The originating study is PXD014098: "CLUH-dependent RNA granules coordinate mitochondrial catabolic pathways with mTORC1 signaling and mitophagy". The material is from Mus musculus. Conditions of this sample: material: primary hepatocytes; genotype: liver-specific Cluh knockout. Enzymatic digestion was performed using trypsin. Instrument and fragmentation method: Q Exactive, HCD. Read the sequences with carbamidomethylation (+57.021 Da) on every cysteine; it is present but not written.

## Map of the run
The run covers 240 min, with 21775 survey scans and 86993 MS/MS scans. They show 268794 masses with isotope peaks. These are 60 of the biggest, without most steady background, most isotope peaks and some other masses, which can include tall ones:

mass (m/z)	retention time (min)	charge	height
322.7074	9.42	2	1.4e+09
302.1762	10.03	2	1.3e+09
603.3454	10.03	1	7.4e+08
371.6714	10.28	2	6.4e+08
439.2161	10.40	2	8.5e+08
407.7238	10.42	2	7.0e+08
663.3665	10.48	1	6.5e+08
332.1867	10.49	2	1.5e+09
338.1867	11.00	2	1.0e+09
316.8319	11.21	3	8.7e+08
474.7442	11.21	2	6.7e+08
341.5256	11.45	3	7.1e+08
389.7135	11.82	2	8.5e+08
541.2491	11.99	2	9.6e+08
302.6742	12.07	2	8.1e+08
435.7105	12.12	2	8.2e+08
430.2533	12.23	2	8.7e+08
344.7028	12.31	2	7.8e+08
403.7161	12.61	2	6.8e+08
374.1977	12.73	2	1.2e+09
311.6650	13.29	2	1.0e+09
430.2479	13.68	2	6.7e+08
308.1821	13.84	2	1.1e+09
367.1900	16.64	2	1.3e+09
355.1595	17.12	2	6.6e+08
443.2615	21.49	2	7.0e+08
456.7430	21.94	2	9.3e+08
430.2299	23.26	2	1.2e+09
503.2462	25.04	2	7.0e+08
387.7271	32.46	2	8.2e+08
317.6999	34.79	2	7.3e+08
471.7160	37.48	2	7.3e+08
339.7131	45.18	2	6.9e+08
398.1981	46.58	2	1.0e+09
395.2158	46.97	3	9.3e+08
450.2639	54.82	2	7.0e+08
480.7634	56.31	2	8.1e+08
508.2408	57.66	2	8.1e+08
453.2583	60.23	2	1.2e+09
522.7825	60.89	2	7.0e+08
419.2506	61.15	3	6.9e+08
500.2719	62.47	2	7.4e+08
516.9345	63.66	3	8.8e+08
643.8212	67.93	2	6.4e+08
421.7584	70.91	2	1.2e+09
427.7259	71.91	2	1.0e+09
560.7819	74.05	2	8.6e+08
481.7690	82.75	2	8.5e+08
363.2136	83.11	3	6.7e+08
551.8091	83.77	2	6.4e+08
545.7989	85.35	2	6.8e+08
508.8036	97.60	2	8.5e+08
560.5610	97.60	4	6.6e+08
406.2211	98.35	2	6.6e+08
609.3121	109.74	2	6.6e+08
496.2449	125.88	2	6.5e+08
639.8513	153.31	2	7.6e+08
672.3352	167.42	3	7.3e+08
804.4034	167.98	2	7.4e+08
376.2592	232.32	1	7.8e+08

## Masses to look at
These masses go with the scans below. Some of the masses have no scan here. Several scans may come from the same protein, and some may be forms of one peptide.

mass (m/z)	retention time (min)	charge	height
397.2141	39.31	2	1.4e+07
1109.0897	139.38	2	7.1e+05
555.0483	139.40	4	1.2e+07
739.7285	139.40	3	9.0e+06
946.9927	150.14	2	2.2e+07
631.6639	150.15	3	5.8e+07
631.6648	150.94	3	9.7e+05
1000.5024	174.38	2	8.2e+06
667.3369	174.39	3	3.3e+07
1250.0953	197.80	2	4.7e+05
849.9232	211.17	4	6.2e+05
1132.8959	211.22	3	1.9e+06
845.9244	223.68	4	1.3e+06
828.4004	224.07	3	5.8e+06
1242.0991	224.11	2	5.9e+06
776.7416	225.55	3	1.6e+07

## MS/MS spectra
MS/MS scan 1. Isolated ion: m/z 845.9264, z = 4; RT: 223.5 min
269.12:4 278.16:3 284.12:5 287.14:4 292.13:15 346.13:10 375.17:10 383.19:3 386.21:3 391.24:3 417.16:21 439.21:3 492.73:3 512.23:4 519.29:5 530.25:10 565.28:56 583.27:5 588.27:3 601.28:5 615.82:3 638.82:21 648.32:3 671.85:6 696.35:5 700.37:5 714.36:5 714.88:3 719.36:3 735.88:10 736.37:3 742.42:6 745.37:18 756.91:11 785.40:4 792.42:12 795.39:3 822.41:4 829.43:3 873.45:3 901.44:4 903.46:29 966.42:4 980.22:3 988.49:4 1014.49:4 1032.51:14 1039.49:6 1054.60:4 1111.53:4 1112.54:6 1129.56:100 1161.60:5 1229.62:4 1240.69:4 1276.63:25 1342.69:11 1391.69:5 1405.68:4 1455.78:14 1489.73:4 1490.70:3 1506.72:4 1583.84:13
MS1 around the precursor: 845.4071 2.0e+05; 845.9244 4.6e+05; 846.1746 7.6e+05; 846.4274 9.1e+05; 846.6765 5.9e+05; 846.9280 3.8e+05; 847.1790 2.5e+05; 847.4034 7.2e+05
Annotation: y2 +MK at 278.16, y3 +L at 391.24, y4 +Q at 519.29, y8 at 903.46, y9 +E at 1032.51, y10 +P at 1129.56, y10++ at 565.28, y11 +F at 1276.63, y11++ at 638.82, y12 +E at 1405.68, y13 +T at 1506.72, b3 +SEE at 346.13, b4 +A at 417.16, b5 +L at 530.25, b6 +A at 601.28, b7 +L at 714.36, b11 at 1229.62, b12 +L at 1342.69, b12++ at 671.85, b13 +L at 1455.78, b14++ +G at 756.91, b15 +A at 1583.84, b15++ at 792.42, b18++ +YQT at 988.49, y9-H2O at 1014.49, y10-H2O at 1111.53, y10-NH3 at 1112.54, b5-H2O at 512.23, b6-H2O at 583.27, b7-H2O at 696.35, internal PEG at 284.12, internal YQ at 292.13, internal PRDFLL at 742.42
Rank 1: SEEALALPRDFLLGAYQTEFPEGPTEQLMK (99%)
From: Bifunctional epoxide hydrolase 2 (Ephx2, P34914)

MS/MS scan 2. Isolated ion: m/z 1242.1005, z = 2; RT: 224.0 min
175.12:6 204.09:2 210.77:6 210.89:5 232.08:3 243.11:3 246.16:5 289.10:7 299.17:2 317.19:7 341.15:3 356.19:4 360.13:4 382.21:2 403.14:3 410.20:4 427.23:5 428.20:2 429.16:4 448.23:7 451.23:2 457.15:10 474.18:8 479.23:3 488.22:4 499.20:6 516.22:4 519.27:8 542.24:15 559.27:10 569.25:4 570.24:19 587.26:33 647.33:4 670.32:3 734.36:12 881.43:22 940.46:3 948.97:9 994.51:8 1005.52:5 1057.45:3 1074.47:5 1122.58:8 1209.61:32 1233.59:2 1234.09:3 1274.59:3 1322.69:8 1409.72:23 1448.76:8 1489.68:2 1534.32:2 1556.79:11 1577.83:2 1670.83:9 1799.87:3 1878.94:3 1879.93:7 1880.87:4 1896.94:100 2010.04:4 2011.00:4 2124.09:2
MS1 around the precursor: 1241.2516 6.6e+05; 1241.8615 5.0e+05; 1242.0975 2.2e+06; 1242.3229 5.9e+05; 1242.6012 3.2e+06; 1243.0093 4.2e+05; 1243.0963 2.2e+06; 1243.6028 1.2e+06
Annotation: y1 +R at 175.12, y2 +A at 246.16, y3 +A at 317.19, y4 +M at 448.23, y5 +A at 519.27, y6 +Q at 647.33, y7 +S at 734.36, y8 +F at 881.43, y9 +I at 994.51, y10 +Q at 1122.58, y11 +S at 1209.61, y12 +I at 1322.69, y13 +S at 1409.72, y14 +F at 1556.79, y15 +N at 1670.83, y16 +E at 1799.87, y17 +P at 1896.94, y17++ at 948.97, y18++ +L at 1005.52, b2 +AC at 232.08, b3 +G at 289.10, b4 +A at 360.13, b5 +N at 474.18, b6 +L at 587.26, b10 at 1074.47, b12 +SI at 1274.59, b14 +SQ at 1489.68, y17-NH3++ at 940.46, b5-NH3 at 457.15, b6-H2O at 569.25, b6-NH3 at 570.24, a6 at 559.27, prec-NH3++ at 1233.59, internal GAN at 243.11, internal ANL at 299.17, internal PEN at 341.15, internal GANL at 356.19, internal CGAN at 403.14, internal PENF at 488.22, prec-NH3++ 13C at 1234.09
Rank 1: ACGANLPENFSISQIFSQAMAAR (99%)
From: Bifunctional epoxide hydrolase 2 (Ephx2, P34914)

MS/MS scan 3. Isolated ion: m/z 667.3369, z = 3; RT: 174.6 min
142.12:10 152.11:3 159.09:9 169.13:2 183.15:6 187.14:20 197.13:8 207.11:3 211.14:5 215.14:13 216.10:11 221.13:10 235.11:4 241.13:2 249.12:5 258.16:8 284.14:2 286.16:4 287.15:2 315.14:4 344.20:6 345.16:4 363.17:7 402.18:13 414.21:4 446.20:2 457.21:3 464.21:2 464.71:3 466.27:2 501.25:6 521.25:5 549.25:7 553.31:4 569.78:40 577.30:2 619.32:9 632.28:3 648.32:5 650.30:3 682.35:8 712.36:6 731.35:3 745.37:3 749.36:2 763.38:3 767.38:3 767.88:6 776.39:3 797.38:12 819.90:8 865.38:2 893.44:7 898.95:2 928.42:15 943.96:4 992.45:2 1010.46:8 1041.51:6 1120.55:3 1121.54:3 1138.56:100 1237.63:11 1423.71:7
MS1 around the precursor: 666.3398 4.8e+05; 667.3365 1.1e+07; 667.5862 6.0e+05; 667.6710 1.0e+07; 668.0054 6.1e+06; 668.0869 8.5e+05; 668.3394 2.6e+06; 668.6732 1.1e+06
Annotation: y3 +YRK at 466.27, y4 +S at 553.31, y5 +E at 682.35, y6 +D at 797.38, y7 +M at 928.42, y7++ at 464.71, y8 +L at 1041.51, y8++ at 521.25, y9 +P at 1138.56, y9++ at 569.78, y10 +V at 1237.63, y10++ at 619.32, y11 +W at 1423.71, y11++ at 712.36, y12++ +Q at 776.39, y13++ +S at 819.90, y14++ +F at 893.44, y15++ +T at 943.96, b2 +IT at 215.14, b5 +FSQ at 577.30, b6 +W at 763.38, y9-H2O at 1120.55, y9-NH3 at 1121.54, y12-H2O++ at 767.38, y12-NH3++ at 767.88, b2-H2O at 197.13, b3-H2O at 344.20, b6-H2O at 745.37, a2 at 187.14, internal PL-CO at 183.15, internal FS-CO at 207.11, internal PL at 211.14, internal SQ at 216.10, internal TF-CO at 221.13, internal FS at 235.11, internal TF at 249.12, internal WV-CO at 258.16, internal WV at 286.16, internal QW-CO at 287.15, internal QW at 315.14, internal FSQ-H2O at 345.16, internal FSQ at 363.17, internal SQW at 402.18, internal QWV at 414.21, internal PLMD at 457.21, internal TFSQ at 464.21, internal SQWV at 501.25, internal FSQW at 549.25, W immonium at 159.09
Rank 1: ITFSQWVPLMDESYRK (99%)
From: Bifunctional epoxide hydrolase 2 (Ephx2, P34914)

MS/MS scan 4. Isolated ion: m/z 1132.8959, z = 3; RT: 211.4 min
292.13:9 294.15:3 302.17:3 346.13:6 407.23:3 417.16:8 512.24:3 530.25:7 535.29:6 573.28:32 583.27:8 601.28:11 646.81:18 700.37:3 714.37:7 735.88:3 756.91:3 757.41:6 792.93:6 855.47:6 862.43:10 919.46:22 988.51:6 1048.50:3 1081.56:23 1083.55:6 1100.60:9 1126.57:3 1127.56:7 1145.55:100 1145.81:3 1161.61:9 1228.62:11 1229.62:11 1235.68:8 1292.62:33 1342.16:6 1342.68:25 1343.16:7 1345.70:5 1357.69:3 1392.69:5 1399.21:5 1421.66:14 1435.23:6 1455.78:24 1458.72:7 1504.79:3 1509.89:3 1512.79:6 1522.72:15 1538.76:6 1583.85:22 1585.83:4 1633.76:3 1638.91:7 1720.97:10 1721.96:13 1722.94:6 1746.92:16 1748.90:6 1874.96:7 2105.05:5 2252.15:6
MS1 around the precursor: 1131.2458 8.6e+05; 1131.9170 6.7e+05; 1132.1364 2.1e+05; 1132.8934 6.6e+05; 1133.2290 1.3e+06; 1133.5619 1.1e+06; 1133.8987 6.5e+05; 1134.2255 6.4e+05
Compared with scan 1, the neutral mass is about 15.99 Da heavier. The peaks in common include that scan's b6, b7, b11, b12, b13, b14++, b15 and b18++. Shifted by that mass: scan 1's y2 to 294.15, y3 to 407.23, y4 to 535.29, y8 to 919.46, y9 to 1048.50.
Annotation: y2 +M[+15.9949]K at 294.15, y3 +L at 407.23, y4 +Q at 535.29, y7 +PTE at 862.43, y8 +G at 919.46, y9 +E at 1048.50, y10 +P at 1145.55, y10++ at 573.28, y11 +F at 1292.62, y11++ at 646.81, y12 +E at 1421.66, y13 +T at 1522.72, y23++ at 1342.16, b3 +SEE at 346.13, b4 +A at 417.16, b5 +L at 530.25, b6 +A at 601.28, b7 +L at 714.37, b11 at 1229.62, b12 +L at 1342.68, b13 +L at 1455.78, b14 +G at 1512.79, b14++ at 756.91, b15 +A at 1583.85, b16 +Y at 1746.92, b17 +Q at 1874.96, b18++ +T at 988.51, b19 +E at 2105.05, b20 +F at 2252.15, b20++ at 1126.57, y10-CH4SO at 1081.56, y10-H2O at 1127.56, y11-CH4SO at 1228.62, y13-CH4SO at 1458.72, y14-NH3 at 1633.76, b5-H2O at 512.24, b6-H2O at 583.27, internal YQ at 292.13
Rank 1: SEEALALPRDFLLGAYQTEFPEGPTEQLM[+15.9949]K (99%)
From: Bifunctional epoxide hydrolase 2 (Ephx2, P34914)

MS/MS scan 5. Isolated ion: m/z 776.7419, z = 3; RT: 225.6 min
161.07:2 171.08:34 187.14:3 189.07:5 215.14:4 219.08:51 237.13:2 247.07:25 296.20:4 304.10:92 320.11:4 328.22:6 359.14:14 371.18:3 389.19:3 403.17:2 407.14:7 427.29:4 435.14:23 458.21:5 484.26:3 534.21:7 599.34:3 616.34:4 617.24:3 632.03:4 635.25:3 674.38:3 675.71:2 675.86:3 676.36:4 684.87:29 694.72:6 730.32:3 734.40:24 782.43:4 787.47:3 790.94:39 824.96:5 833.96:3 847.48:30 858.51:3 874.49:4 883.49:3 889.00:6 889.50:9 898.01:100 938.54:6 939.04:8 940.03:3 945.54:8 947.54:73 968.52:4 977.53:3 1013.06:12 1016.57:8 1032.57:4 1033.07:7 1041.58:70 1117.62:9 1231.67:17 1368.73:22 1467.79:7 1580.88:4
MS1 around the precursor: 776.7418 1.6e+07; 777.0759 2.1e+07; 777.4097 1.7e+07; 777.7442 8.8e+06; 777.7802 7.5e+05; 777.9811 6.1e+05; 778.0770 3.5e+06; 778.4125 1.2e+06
Annotation: y5 at 674.38, y6 +L at 787.47, y7 +A at 858.51, y8 +S at 945.54, y9 +A at 1016.57, y10 +T at 1117.62, y11 +N at 1231.67, y11++ at 616.34, y12 +H at 1368.73, y12++ at 684.87, y13 +V at 1467.79, y13++ at 734.40, y14 +L at 1580.88, y14++ at 790.94, y15++ +I at 847.48, y16++ +T at 898.01, y17++ +V at 947.54, y18++ +M at 1013.06, y18+++ at 675.71, y19++ +G at 1041.58, y19+++ at 694.72, b2 +DM at 247.07, b3 +G at 304.10, b4 +M at 435.14, b5 +V at 534.21, b6 +T at 635.25, y12-H2O++ at 675.86, y12-NH3++ at 676.36, y14-NH3++ at 782.43, y16-H2O++ at 889.00, y16-NH3++ at 889.50, y17-H2O++ at 938.54, y17-NH3++ at 939.04, y19-H2O++ at 1032.57, y19-NH3++ at 1033.07, b6-H2O at 617.24, b7-H2O at 730.32, a2 at 219.08, a4 at 407.14, internal MG-CO at 161.07, internal TI-CO at 187.14, internal MG at 189.07, internal TI at 215.14, internal VH at 237.13, internal MGM at 320.11, internal TIL at 328.22, internal GMVT at 389.19, internal VTIL at 427.29
Rank 1: DMGMVTILVHNTASALRELEK (99%)
From: Bifunctional epoxide hydrolase 2 (Ephx2, P34914)

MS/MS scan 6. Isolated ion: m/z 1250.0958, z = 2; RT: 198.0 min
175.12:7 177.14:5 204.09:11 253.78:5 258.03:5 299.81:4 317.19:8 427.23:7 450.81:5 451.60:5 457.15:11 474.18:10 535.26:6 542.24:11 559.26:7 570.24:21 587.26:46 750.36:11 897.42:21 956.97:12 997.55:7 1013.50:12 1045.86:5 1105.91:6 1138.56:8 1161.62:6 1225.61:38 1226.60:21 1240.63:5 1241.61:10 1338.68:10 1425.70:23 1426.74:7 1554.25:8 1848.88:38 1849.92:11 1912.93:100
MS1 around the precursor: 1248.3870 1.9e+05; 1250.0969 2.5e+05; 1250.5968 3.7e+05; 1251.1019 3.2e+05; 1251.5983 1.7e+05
Against scan 2, this peptide measures about 15.99 Da heavier. The peaks in common include scan 2's b5, b6, y1 and y3. Moved by the same mass: that scan's y5 to 535.26, y7 to 750.36, y8 to 897.42, y10 to 1138.56, y11 to 1225.61.
Annotation: y1 +R at 175.12, y3 +AA at 317.19, y5 +AM[+15.9949] at 535.26, y7 +SQ at 750.36, y8 +F at 897.42, y10 +QI at 1138.56, y11 +S at 1225.61, y12 +I at 1338.68, y13 +S at 1425.70, y17 at 1912.93, y17++ at 956.97, y18++ +L at 1013.50, b5 at 474.18, b6 +L at 587.26, b5-NH3 at 457.15, b6-NH3 at 570.24
Rank 1: ACGANLPENFSISQIFSQAM[+15.9949]AAR (99%)
From: Bifunctional epoxide hydrolase 2 (Ephx2, P34914)

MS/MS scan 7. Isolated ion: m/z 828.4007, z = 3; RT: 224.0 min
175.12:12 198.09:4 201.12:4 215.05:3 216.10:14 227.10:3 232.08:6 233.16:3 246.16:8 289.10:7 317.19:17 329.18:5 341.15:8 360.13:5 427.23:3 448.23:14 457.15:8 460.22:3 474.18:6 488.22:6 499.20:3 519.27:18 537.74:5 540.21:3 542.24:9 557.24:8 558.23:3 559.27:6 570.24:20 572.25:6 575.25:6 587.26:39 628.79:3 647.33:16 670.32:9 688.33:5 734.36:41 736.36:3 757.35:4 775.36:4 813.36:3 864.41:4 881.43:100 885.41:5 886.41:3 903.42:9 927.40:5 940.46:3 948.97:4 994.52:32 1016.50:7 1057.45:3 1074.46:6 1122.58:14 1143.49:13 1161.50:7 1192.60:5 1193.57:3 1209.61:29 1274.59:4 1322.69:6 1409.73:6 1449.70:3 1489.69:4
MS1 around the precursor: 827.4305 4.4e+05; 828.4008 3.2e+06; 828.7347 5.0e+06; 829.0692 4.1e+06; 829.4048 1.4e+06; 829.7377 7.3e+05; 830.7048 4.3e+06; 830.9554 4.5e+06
Same neutral mass as scan 2, at another charge and at about the same time. Recurring here: that scan's y7, y8, y9, y10, y11, y12, y13 and y17++.
Annotation: y1 +R at 175.12, y2 +A at 246.16, y3 +A at 317.19, y4 +M at 448.23, y5 +A at 519.27, y6 +Q at 647.33, y7 +S at 734.36, y8 +F at 881.43, y9 +I at 994.52, y10 +Q at 1122.58, y11 +S at 1209.61, y12 +I at 1322.69, y13 +S at 1409.73, y17++ at 948.97, b2 +AC at 232.08, b3 +G at 289.10, b4 +A at 360.13, b5 +N at 474.18, b6 +L at 587.26, b8 +PE at 813.36, b9 +N at 927.40, b10 +F at 1074.46, b11 +S at 1161.50, b12 +I at 1274.59, b14 +SQ at 1489.69, y8-NH3 at 864.41, y17-NH3++ at 940.46, b5-NH3 at 457.15, b6-NH3 at 570.24, b10-NH3 at 1057.45, b11-H2O at 1143.49, a6 at 559.27, internal SQ-H2O at 198.09, internal SI at 201.12, internal SQ at 216.10, internal PE at 227.10, internal ISQ at 329.18, internal PEN at 341.15, internal PENF at 488.22, internal PENFS at 575.25, internal PENFSI at 688.33
Rank 1: ACGANLPENFSISQIFSQAMAAR (99%)
From: Bifunctional epoxide hydrolase 2 (Ephx2, P34914)

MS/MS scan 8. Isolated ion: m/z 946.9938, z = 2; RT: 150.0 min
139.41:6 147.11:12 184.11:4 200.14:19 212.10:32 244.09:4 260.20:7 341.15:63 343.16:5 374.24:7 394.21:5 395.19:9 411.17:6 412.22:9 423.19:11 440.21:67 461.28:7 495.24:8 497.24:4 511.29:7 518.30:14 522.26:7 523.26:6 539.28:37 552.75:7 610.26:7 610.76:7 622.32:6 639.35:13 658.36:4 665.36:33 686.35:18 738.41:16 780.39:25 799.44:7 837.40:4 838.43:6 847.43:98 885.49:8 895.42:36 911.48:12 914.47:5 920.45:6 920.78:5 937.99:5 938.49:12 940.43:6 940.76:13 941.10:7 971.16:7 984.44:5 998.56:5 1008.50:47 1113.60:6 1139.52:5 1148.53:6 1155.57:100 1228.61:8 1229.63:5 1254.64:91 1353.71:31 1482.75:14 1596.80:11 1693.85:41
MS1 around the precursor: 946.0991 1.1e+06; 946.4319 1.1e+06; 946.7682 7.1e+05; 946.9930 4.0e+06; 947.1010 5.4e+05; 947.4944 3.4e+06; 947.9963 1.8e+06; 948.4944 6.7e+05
Annotation: y1 +K at 147.11, y2 +L at 260.20, y3 +N at 374.24, y4 +S at 461.28, y5 +G at 518.30, y6 +F at 665.36, y7 +D at 780.39, y8 +D at 895.42, y9 +L at 1008.50, y10 +F at 1155.57, y11 +V at 1254.64, y12 +V at 1353.71, y13 +E at 1482.75, y14 +N at 1596.80, y15 +P at 1693.85, y15++ at 847.43, y16++ +K at 911.48, b2 +AK at 200.14, b6 at 639.35, b7 +V at 738.41, b8 +F at 885.49, b9 +L at 998.56, b10 +D at 1113.60, y15-H2O++ at 838.43, b4-NH3 at 394.21, b5-NH3 at 523.26, b6-NH3 at 622.32, prec-H2O++ at 937.99, prec-NH3++ at 938.49, internal PN-CO at 184.11, internal PN at 212.10, internal NE at 244.09, internal PNE at 341.15, internal NEV at 343.16, internal PNEV at 440.21, internal PNEVV at 539.28, internal PNEVVF at 686.35
Rank 1: AKPNEVVFLDDFGSNLK (99%)
From: Bifunctional epoxide hydrolase 2 (Ephx2, P34914)

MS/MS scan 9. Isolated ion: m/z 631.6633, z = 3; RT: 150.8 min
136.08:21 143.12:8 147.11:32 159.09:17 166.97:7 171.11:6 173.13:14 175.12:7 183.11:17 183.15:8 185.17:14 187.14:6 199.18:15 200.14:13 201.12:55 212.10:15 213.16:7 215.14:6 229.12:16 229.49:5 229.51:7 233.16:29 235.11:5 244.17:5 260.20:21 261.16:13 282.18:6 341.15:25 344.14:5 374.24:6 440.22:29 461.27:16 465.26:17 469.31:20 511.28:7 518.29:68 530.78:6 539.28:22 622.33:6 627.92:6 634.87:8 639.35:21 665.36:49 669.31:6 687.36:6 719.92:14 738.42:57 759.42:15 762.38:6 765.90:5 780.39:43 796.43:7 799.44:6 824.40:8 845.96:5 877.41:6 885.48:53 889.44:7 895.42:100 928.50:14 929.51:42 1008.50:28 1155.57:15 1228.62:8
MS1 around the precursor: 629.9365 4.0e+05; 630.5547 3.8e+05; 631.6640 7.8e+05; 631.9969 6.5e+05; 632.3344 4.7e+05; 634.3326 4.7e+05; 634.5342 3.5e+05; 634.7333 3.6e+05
The same neutral mass as scan 8, at another charge. The peaks in common include scan 8's y3, y4, y5, y6, y7, y8, y9 and y10.
Annotation: y1 +K at 147.11, y2 +L at 260.20, y3 +N at 374.24, y4 +S at 461.27, y5 +G at 518.29, y6 +F at 665.36, y7 +D at 780.39, y8 +D at 895.42, y9 +L at 1008.50, y10 +F at 1155.57, b2 +AK at 200.14, b6 at 639.35, b7 +V at 738.42, b8 +F at 885.48, b11 +LDD at 1228.62, y7-H2O at 762.38, y8-H2O at 877.41, b2-NH3 at 183.11, internal EV-CO at 201.12, internal PN at 212.10, internal EV at 229.12, internal FL-CO at 233.16, internal FL at 261.16, internal PNE at 341.15, internal LDD at 344.14, internal PNEV at 440.22, internal PNEVV at 539.28
Rank 1: AKPNEVVFLDDFGSNLK (99%)
From: Bifunctional epoxide hydrolase 2 (Ephx2, P34914)

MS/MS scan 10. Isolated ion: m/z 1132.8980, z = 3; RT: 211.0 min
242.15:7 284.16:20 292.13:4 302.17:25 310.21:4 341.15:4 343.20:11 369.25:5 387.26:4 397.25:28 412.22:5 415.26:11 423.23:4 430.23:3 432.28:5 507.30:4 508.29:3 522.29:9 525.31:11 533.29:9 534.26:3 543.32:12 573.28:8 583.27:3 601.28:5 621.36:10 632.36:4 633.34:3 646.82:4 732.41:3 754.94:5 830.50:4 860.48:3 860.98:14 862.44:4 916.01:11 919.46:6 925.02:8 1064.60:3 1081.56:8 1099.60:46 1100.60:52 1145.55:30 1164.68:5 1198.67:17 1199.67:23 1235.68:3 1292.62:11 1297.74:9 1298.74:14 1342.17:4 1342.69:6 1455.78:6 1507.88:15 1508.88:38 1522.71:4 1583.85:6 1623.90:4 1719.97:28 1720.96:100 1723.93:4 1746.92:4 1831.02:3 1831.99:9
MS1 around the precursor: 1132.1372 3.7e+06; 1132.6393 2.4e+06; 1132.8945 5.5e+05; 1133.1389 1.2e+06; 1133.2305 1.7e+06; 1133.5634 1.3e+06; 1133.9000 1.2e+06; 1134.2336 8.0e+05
The same precursor as scan 4 and at about the same time. The peaks in common include that scan's y7, y8, y10, y10++, y11, y11++, y13 and y23++.
Annotation: y7 at 862.44, y8 +G at 919.46, y10 +PE at 1145.55, y10++ at 573.28, y11 +F at 1292.62, y11++ at 646.82, y13 +TE at 1522.71, y23++ at 1342.17, b6 at 601.28, b12 at 1342.69, b13 +L at 1455.78, b15 +GA at 1583.85, b16 +Y at 1746.92, y10-CH4SO at 1081.56, b6-H2O at 583.27
Rank 1: SEEALALPRDFLLGAYQTEFPEGPTEQLM[+15.9949]K (90%)
From: Bifunctional epoxide hydrolase 2 (Ephx2, P34914)
Further peaks fit a co-eluting peptide: SLTIQPDPIVVPGDVVVSLEGK (2+, m/z 1131.64): b3 at 302.17, b4 at 415.26, y5 at 533.29, b5 at 543.32, y6 at 632.36, y8 at 830.50, b10 at 1064.60, y11 at 1099.60, y12 at 1198.67, y13 at 1297.74, y15 at 1507.88, y17 at 1719.97

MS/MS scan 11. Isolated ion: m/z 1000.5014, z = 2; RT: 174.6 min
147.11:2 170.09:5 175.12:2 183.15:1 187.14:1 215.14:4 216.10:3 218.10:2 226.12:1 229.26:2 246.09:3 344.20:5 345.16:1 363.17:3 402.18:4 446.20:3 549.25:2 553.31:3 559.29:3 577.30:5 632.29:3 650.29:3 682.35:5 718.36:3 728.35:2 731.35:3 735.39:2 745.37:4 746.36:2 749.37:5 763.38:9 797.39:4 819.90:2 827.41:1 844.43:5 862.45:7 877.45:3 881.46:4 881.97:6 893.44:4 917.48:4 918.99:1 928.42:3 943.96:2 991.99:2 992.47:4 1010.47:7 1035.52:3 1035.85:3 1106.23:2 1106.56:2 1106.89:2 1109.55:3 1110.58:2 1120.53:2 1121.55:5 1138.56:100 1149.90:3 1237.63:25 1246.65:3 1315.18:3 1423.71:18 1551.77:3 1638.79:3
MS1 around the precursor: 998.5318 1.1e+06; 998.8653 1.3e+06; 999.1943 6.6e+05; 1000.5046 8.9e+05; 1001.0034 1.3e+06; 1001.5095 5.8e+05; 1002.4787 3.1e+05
Same neutral mass as scan 3, at another charge and at about the same time. The peaks in common include scan 3's y6, y7, y9, y10, y11, y13++, y14++ and y15++.
Annotation: y1 +K at 147.11, y4 +SYR at 553.31, y5 +E at 682.35, y6 +D at 797.39, y7 +M at 928.42, y9 +PL at 1138.56, y10 +V at 1237.63, y11 +W at 1423.71, y12 +Q at 1551.77, y13 +S at 1638.79, y13++ at 819.90, y14++ +F at 893.44, y15++ +T at 943.96, b2 +IT at 215.14, b5 +FSQ at 577.30, b6 +W at 763.38, b7 +V at 862.45, y9-NH3 at 1121.55, b3-H2O at 344.20, b5-H2O at 559.29, b6-H2O at 745.37, b6-NH3 at 746.36, b7-H2O at 844.43, a2 at 187.14, a6 at 735.39, prec-NH3++ at 991.99, internal SQ at 216.10, internal FSQ-H2O at 345.16, internal FSQ at 363.17, internal SQW at 402.18, internal FSQW at 549.25
Rank 1: ITFSQWVPLMDESYRK (99%)
From: Bifunctional epoxide hydrolase 2 (Ephx2, P34914)

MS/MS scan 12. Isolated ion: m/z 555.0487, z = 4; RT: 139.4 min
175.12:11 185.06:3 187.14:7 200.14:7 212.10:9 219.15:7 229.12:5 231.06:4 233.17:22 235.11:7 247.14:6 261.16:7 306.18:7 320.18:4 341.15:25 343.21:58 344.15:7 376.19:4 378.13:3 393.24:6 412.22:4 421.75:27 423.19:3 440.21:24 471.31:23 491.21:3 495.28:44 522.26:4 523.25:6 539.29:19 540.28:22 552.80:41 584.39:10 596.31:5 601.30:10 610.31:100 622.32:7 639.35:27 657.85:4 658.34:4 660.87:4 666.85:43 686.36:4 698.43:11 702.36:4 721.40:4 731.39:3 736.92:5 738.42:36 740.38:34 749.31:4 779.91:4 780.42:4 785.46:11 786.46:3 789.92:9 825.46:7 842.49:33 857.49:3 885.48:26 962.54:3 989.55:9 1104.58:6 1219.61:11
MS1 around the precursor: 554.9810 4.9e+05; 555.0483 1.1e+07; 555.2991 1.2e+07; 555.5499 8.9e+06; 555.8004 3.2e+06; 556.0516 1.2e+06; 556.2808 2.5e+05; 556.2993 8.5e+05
Compared with scan 8, this peptide measures about 324.19 Da heavier. The peaks in common include scan 8's b2, b6, b7 and b8. Moved by the same mass: scan 8's y1 to 471.31 (y4 here), y2 to 584.39 (y5 here), y3 to 698.43 (y6 here), y4 to 785.46 (y7 here), y5 to 842.49 (y8 here).
Annotation: y1 +R at 175.12, y3 +PA at 343.21, y4 +K at 471.31, y5 +L at 584.39, y6 +N at 698.43, y7 +S at 785.46, y7++ at 393.24, y8 +G at 842.49, y8++ at 421.75, y9 +F at 989.55, y9++ at 495.28, y10 +D at 1104.58, y10++ at 552.80, y11 +D at 1219.61, y11++ at 610.31, y12++ +L at 666.85, y13++ +F at 740.38, y14++ +V at 789.92, b2 +AK at 200.14, b5 +PNE at 540.28, b6 +V at 639.35, b6++ at 320.18, b7 +V at 738.42, b8 +F at 885.48, y8-NH3 at 825.46, y11-H2O++ at 601.30, y12-NH3++ at 658.34, b5-NH3 at 523.25, b6-NH3 at 622.32, b7-NH3 at 721.40, a8 at 857.49, internal PN at 212.10, internal VF-CO at 219.15, internal EV at 229.12, internal DD at 231.06, internal FL-CO at 233.17, internal VF at 247.14, internal FL at 261.16, internal PNE at 341.15, internal LDD at 344.15, internal FLD at 376.19, internal DDF at 378.13, internal PNEV at 440.21, internal PNEVV at 539.29
Rank 1: AKPNEVVFLDDFGSNLKPAR (99%)
From: Bifunctional epoxide hydrolase 2 (Ephx2, P34914)

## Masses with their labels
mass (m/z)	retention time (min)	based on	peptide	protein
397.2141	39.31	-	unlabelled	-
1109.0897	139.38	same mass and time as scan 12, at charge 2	AKPNEVVFLDDFGSNLKPAR	Ephx2
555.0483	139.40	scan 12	AKPNEVVFLDDFGSNLKPAR	Ephx2
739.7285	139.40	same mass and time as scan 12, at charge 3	AKPNEVVFLDDFGSNLKPAR	Ephx2
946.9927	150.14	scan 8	AKPNEVVFLDDFGSNLK	Ephx2
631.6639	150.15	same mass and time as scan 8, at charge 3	AKPNEVVFLDDFGSNLK	Ephx2
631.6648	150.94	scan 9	AKPNEVVFLDDFGSNLK	Ephx2
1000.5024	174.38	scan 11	ITFSQWVPLMDESYRK	Ephx2
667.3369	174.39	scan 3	ITFSQWVPLMDESYRK	Ephx2
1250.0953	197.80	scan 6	ACGANLPENFSISQIFSQAM[+15.9949]AAR	Ephx2
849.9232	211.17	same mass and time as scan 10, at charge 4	SEEALALPRDFLLGAYQTEFPEGPTEQLM[+15.9949]K	Ephx2
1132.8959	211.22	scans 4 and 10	SEEALALPRDFLLGAYQTEFPEGPTEQLM[+15.9949]K	Ephx2
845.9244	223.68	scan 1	SEEALALPRDFLLGAYQTEFPEGPTEQLMK	Ephx2
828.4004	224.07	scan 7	ACGANLPENFSISQIFSQAMAAR	Ephx2
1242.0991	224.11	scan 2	ACGANLPENFSISQIFSQAMAAR	Ephx2
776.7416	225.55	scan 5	DMGMVTILVHNTASALRELEK	Ephx2

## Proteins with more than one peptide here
- Scans 1, 2, 3, 4, 5, 6, 7, 8, 9, 10, 11 and 12: 6 peptides of Bifunctional epoxide hydrolase 2 (Ephx2, P34914). These scans cover residues 26-55, 58-73, 77-99 and 175-215 of its 554 residues.